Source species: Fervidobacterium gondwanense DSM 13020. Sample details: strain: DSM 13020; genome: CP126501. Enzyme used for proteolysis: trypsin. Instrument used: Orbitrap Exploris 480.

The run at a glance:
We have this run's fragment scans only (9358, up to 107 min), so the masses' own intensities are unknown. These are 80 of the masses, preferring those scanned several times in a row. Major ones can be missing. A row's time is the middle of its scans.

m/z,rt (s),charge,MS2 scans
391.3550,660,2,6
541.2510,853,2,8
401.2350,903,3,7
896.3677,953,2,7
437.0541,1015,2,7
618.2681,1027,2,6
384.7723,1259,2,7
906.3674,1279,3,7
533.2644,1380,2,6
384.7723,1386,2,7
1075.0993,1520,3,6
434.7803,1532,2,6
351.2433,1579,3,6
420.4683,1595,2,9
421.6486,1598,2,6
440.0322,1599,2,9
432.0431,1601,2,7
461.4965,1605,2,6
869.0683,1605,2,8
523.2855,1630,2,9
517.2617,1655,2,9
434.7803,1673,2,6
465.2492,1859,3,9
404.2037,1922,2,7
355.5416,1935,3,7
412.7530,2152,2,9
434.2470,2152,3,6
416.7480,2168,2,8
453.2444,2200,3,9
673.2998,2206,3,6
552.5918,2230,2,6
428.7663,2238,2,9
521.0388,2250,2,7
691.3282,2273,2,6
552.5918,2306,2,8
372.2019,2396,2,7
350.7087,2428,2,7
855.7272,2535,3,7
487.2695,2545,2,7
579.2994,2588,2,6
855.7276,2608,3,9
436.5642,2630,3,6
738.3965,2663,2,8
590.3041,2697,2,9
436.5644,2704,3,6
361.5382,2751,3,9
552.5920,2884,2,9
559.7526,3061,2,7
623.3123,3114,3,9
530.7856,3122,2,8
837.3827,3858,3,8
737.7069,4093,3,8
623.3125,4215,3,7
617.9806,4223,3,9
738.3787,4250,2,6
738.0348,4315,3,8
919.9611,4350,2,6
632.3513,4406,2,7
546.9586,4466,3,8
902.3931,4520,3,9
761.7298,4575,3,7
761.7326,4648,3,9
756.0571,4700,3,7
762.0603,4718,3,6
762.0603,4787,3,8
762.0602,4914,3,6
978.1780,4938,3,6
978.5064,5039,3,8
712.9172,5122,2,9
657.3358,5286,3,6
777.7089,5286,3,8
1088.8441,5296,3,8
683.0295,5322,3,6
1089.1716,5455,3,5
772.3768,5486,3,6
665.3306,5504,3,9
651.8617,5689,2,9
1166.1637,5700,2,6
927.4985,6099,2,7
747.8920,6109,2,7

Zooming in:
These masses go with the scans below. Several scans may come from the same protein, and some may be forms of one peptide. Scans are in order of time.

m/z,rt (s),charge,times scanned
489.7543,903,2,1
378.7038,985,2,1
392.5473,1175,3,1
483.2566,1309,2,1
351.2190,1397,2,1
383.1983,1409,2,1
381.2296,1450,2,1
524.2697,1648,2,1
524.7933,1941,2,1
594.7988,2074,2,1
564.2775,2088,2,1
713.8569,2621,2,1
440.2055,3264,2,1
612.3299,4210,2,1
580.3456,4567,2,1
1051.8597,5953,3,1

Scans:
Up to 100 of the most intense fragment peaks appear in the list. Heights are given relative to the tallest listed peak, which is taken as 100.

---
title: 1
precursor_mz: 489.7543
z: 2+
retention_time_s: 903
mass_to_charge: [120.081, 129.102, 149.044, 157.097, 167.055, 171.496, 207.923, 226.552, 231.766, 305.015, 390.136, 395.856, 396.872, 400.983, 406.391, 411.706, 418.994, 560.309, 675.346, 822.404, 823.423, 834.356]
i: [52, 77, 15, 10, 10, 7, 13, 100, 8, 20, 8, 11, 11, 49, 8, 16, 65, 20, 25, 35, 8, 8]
Suggested sequence: GVFDGNNKK, probability 0.80; alternatively other, probability 0.20
Assigned peaks: 560.309 (y5), 675.346 (y6), 822.404 (y7), 411.706 (y7^2+), 157.097 (b2), 129.102 (a2), 120.081 (immonium F)

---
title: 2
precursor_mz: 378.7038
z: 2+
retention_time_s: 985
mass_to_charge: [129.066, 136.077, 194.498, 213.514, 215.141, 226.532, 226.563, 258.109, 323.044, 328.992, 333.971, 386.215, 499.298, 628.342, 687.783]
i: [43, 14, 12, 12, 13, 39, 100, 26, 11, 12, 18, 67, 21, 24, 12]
Suggested sequence: QEIGGPR, probability 0.50; alternatively GAEIPNR, probability 0.25; alternatively other, probability 0.25
Assigned peaks, assuming the first: 386.215 (y4), 499.298 (y5), 628.342 (y6), 258.109 (b2)

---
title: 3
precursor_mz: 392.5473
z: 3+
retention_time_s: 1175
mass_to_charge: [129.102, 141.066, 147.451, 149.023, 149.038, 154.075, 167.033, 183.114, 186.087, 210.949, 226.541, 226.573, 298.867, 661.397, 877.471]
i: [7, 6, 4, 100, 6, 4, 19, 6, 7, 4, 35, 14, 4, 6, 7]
Suggested sequence: ANLSETDLGKK, probability 0.85; alternatively other, probability 0.15
Assigned peaks: 661.397 (y6), 877.471 (y8), 186.087 (b2), 129.102 (y1-18)

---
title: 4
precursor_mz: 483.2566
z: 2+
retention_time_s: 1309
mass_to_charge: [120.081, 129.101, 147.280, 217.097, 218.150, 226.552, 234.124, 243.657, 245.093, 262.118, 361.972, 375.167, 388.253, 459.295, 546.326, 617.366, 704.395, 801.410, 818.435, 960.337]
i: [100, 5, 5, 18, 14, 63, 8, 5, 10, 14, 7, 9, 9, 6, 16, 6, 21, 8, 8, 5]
Suggested sequence: FNSASAGIAK, probability 0.99
Assigned peaks: 218.150 (y2), 388.253 (y4), 459.295 (y5), 546.326 (y6), 617.366 (y7), 704.395 (y8), 818.435 (y9), 262.118 (b2), 129.101 (y1-18), 801.410 (y9-17), 245.093 (b2-17), 234.124 (a2), 120.081 (immonium F)

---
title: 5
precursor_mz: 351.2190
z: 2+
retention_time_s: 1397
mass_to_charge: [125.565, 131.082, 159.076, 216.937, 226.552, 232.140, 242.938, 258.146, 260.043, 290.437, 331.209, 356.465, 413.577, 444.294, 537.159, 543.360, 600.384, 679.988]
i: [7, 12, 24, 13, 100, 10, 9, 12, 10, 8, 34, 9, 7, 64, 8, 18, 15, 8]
Suggested sequence: TGVLVGR, probability 0.99
Assigned peaks: 232.140 (y2), 331.209 (y3), 444.294 (y4), 543.360 (y5), 600.384 (y6), 159.076 (b2), 258.146 (b3), 131.082 (a2)

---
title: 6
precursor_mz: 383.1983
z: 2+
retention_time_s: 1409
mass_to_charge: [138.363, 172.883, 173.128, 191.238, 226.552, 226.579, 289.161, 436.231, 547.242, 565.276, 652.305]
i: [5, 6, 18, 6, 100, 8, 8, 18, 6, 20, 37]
Suggested sequence: LSEFGGR, probability 0.99
Assigned peaks: 289.161 (y3), 436.231 (y4), 565.276 (y5), 652.305 (y6), 173.128 (a2)

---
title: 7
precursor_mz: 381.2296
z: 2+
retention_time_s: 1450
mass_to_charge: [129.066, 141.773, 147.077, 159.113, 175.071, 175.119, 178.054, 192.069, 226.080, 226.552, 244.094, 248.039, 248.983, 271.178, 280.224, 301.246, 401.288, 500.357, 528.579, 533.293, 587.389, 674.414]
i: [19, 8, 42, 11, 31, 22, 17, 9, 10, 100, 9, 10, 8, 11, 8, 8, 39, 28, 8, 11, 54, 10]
Suggested sequence: SSSVILR, probability 0.99
Assigned peaks: 175.119 (y1), 401.288 (y3), 500.357 (y4), 587.389 (y5), 175.071 (b2), 271.178 (y2-17), 244.094 (b3-18), 147.077 (a2)

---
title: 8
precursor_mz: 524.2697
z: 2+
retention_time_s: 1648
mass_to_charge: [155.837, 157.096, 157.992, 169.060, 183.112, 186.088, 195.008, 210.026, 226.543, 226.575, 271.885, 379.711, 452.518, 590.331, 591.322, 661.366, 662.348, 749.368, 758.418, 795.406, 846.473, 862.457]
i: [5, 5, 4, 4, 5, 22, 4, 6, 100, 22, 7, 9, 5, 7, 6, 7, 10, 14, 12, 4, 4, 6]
Suggested sequence: ANLSETDLGK, probability 0.90
Assigned peaks: 662.348 (y6), 749.368 (y7), 862.457 (y8), 186.088 (b2), 169.060 (b2-17)

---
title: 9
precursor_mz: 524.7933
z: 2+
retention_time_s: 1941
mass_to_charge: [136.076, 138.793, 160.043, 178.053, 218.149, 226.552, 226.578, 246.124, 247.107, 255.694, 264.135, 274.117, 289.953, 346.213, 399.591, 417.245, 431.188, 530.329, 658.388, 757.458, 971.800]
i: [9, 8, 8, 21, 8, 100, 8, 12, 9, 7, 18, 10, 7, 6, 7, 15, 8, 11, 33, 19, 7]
Suggested sequence: QYVGALAGAAK, probability 0.99
Assigned peaks: 218.149 (y2), 346.213 (y4), 417.245 (y5), 530.329 (y6), 658.388 (y8), 757.458 (y9), 274.117 (b2-18), 431.188 (b4-17), 264.135 (a2), 136.076 (immonium Y)

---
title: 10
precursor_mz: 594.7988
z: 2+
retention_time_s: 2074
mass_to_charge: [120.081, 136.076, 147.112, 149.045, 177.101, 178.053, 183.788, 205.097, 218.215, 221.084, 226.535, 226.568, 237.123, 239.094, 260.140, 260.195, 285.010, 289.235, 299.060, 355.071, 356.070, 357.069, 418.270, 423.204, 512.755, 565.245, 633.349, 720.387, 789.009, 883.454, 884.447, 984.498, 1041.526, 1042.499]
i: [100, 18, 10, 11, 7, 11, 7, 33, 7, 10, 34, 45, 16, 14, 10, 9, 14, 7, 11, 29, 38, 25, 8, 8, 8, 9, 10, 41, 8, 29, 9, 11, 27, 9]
Suggested sequence: FGTYSNTTGLK, probability 0.99
Assigned peaks: 147.112 (y1), 260.195 (y2), 418.270 (y4), 633.349 (y6), 720.387 (y7), 883.454 (y8), 984.498 (y9), 1041.526 (y10), 205.097 (b2), 1042.499 (b10), 512.755 (y10-17^2+), 177.101 (a2), 120.081 (immonium F), 136.076 (immonium Y)

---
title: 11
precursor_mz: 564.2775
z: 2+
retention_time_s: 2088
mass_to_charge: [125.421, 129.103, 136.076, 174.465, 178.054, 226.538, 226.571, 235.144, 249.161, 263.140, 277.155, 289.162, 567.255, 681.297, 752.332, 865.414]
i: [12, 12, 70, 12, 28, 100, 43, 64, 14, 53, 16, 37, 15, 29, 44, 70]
Suggested sequence: VYLANYDNR, probability 0.99
Assigned peaks: 289.162 (y2), 567.255 (y4), 681.297 (y5), 752.332 (y6), 865.414 (y7), 263.140 (b2), 235.144 (a2), 249.161 (internal YL-28), 277.155 (internal YL), 136.076 (immonium Y)

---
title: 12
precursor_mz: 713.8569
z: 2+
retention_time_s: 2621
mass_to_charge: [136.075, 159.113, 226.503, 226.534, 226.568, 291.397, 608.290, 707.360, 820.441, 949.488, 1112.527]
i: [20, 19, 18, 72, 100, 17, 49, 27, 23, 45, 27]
Suggested sequence: VSGAYELVGTTSDK, probability 0.90
Assigned peaks: 608.290 (y6), 707.360 (y7), 820.441 (y8), 949.488 (y9), 159.113 (a2), 136.075 (immonium Y)

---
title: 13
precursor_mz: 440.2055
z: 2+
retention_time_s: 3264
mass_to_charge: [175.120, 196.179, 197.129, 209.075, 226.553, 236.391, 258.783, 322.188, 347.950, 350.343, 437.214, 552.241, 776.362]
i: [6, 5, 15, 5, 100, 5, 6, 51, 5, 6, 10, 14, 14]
Suggested sequence: MPVDDFR, probability 0.99
Assigned peaks: 175.120 (y1), 322.188 (y2), 437.214 (y3), 552.241 (y4)

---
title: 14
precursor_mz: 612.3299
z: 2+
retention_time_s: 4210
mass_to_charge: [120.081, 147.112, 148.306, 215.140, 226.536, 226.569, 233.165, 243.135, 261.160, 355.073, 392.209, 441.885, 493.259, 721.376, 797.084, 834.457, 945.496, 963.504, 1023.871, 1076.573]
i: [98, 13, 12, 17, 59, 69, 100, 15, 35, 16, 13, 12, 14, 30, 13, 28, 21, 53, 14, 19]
Suggested sequence: FLEIDLTSGTK, probability 0.99
Assigned peaks: 147.112 (y1), 392.209 (y4), 493.259 (y5), 721.376 (y7), 834.457 (y8), 963.504 (y9), 1076.573 (y10), 261.160 (b2), 945.496 (y9-18), 233.165 (a2), 215.140 (internal LT), 243.135 (internal LE), 120.081 (immonium F)

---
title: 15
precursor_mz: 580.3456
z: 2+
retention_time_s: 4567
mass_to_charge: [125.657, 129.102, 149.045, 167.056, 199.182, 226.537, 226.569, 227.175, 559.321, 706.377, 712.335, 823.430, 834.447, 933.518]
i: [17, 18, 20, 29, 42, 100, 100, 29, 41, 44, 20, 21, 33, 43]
Suggested sequence: LLVQFPLSSR, probability 0.90
Assigned peaks: 559.321 (y5), 834.447 (y7), 933.518 (y8), 227.175 (b2), 199.182 (a2)

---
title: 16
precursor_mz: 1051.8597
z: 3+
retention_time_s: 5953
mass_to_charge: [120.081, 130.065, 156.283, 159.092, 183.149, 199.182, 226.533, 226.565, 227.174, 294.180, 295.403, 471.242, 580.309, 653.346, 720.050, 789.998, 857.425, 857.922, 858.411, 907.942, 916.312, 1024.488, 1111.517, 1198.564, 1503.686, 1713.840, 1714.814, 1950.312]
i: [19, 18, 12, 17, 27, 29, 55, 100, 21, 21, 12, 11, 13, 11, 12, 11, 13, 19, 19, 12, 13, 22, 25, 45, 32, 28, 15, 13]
Suggested sequence: LLEDLDLNGVAWTPIGTFSSTDLDNTAFK, probability 0.90
Assigned peaks: 294.180 (y2), 580.309 (y5), 1024.488 (y9), 1111.517 (y10), 1198.564 (y11), 1503.686 (y14), 1713.840 (y16), 857.425 (y16^2+), 907.942 (y17^2+), 227.174 (b2), 471.242 (b4), 199.182 (a2), 120.081 (immonium F), 159.092 (immonium W), 857.922 (y16^2+ 13C)

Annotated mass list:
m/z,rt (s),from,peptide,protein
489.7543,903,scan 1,GVFDGNNKK (uncertain),"GLUG domain-containing protein (A0A1M7RXU6), if the peptide is right"
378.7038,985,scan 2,QEIGGPR (uncertain),-
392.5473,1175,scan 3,ANLSETDLGKK,GLUG domain-containing protein (A0A1M7RXU6)
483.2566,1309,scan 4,FNSASAGIAK,Uncharacterized protein (A0A1M7S0B1)
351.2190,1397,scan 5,TGVLVGR,GLUG domain-containing protein (A0A1M7RXU6)
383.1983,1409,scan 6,LSEFGGR,Uncharacterized protein (A0A1M7S0B1)
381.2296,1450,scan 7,SSSVILR,Uncharacterized protein (A0A1M7S0B1)
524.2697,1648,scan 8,ANLSETDLGK,GLUG domain-containing protein (A0A1M7RXU6)
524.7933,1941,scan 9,QYVGALAGAAK,GLUG domain-containing protein (A0A1M7RXU6)
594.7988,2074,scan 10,FGTYSNTTGLK,Uncharacterized protein (A0A1M7S0B1)
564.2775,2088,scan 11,VYLANYDNR,Uncharacterized protein (A0A1M7S630)
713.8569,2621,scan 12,VSGAYELVGTTSDK,GLUG domain-containing protein (A0A1M7RXU6)
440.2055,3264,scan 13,MPVDDFR,Uncharacterized protein (A0A1M7S630)
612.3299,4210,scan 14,FLEIDLTSGTK,GLUG domain-containing protein (A0A1M7RXU6)
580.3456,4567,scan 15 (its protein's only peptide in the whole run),LLVQFPLSSR,Outer membrane protein beta-barrel domain-containing protein (A0A1M7S133) (rests on one peptide)
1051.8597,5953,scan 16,LLEDLDLNGVAWTPIGTFSSTDLDNTAFK,GLUG domain-containing protein (A0A1M7RXU6)

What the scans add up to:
- Scans 3, 5, 8, 9, 12, 14 and 16: 7 peptides of GLUG domain-containing protein (SAMN02745226_00307, A0A1M7RXU6). These scans cover residues 90-100, 114-124, 357-370, 448-476, 524-534 and 598-604 of its 742 residues. Scan 1 may belong here too.
- Scans 4, 6, 7 and 10: 4 peptides of Uncharacterized protein (SAMN02745226_00394, A0A1M7S0B1). These scans cover residues 101-107, 224-240 and 746-756 of its 830 residues.
- Scans 11 and 13: 2 peptides of Uncharacterized protein (SAMN02745226_00535, A0A1M7S630). These scans cover residues 193-199 and 384-392 of its 868 residues.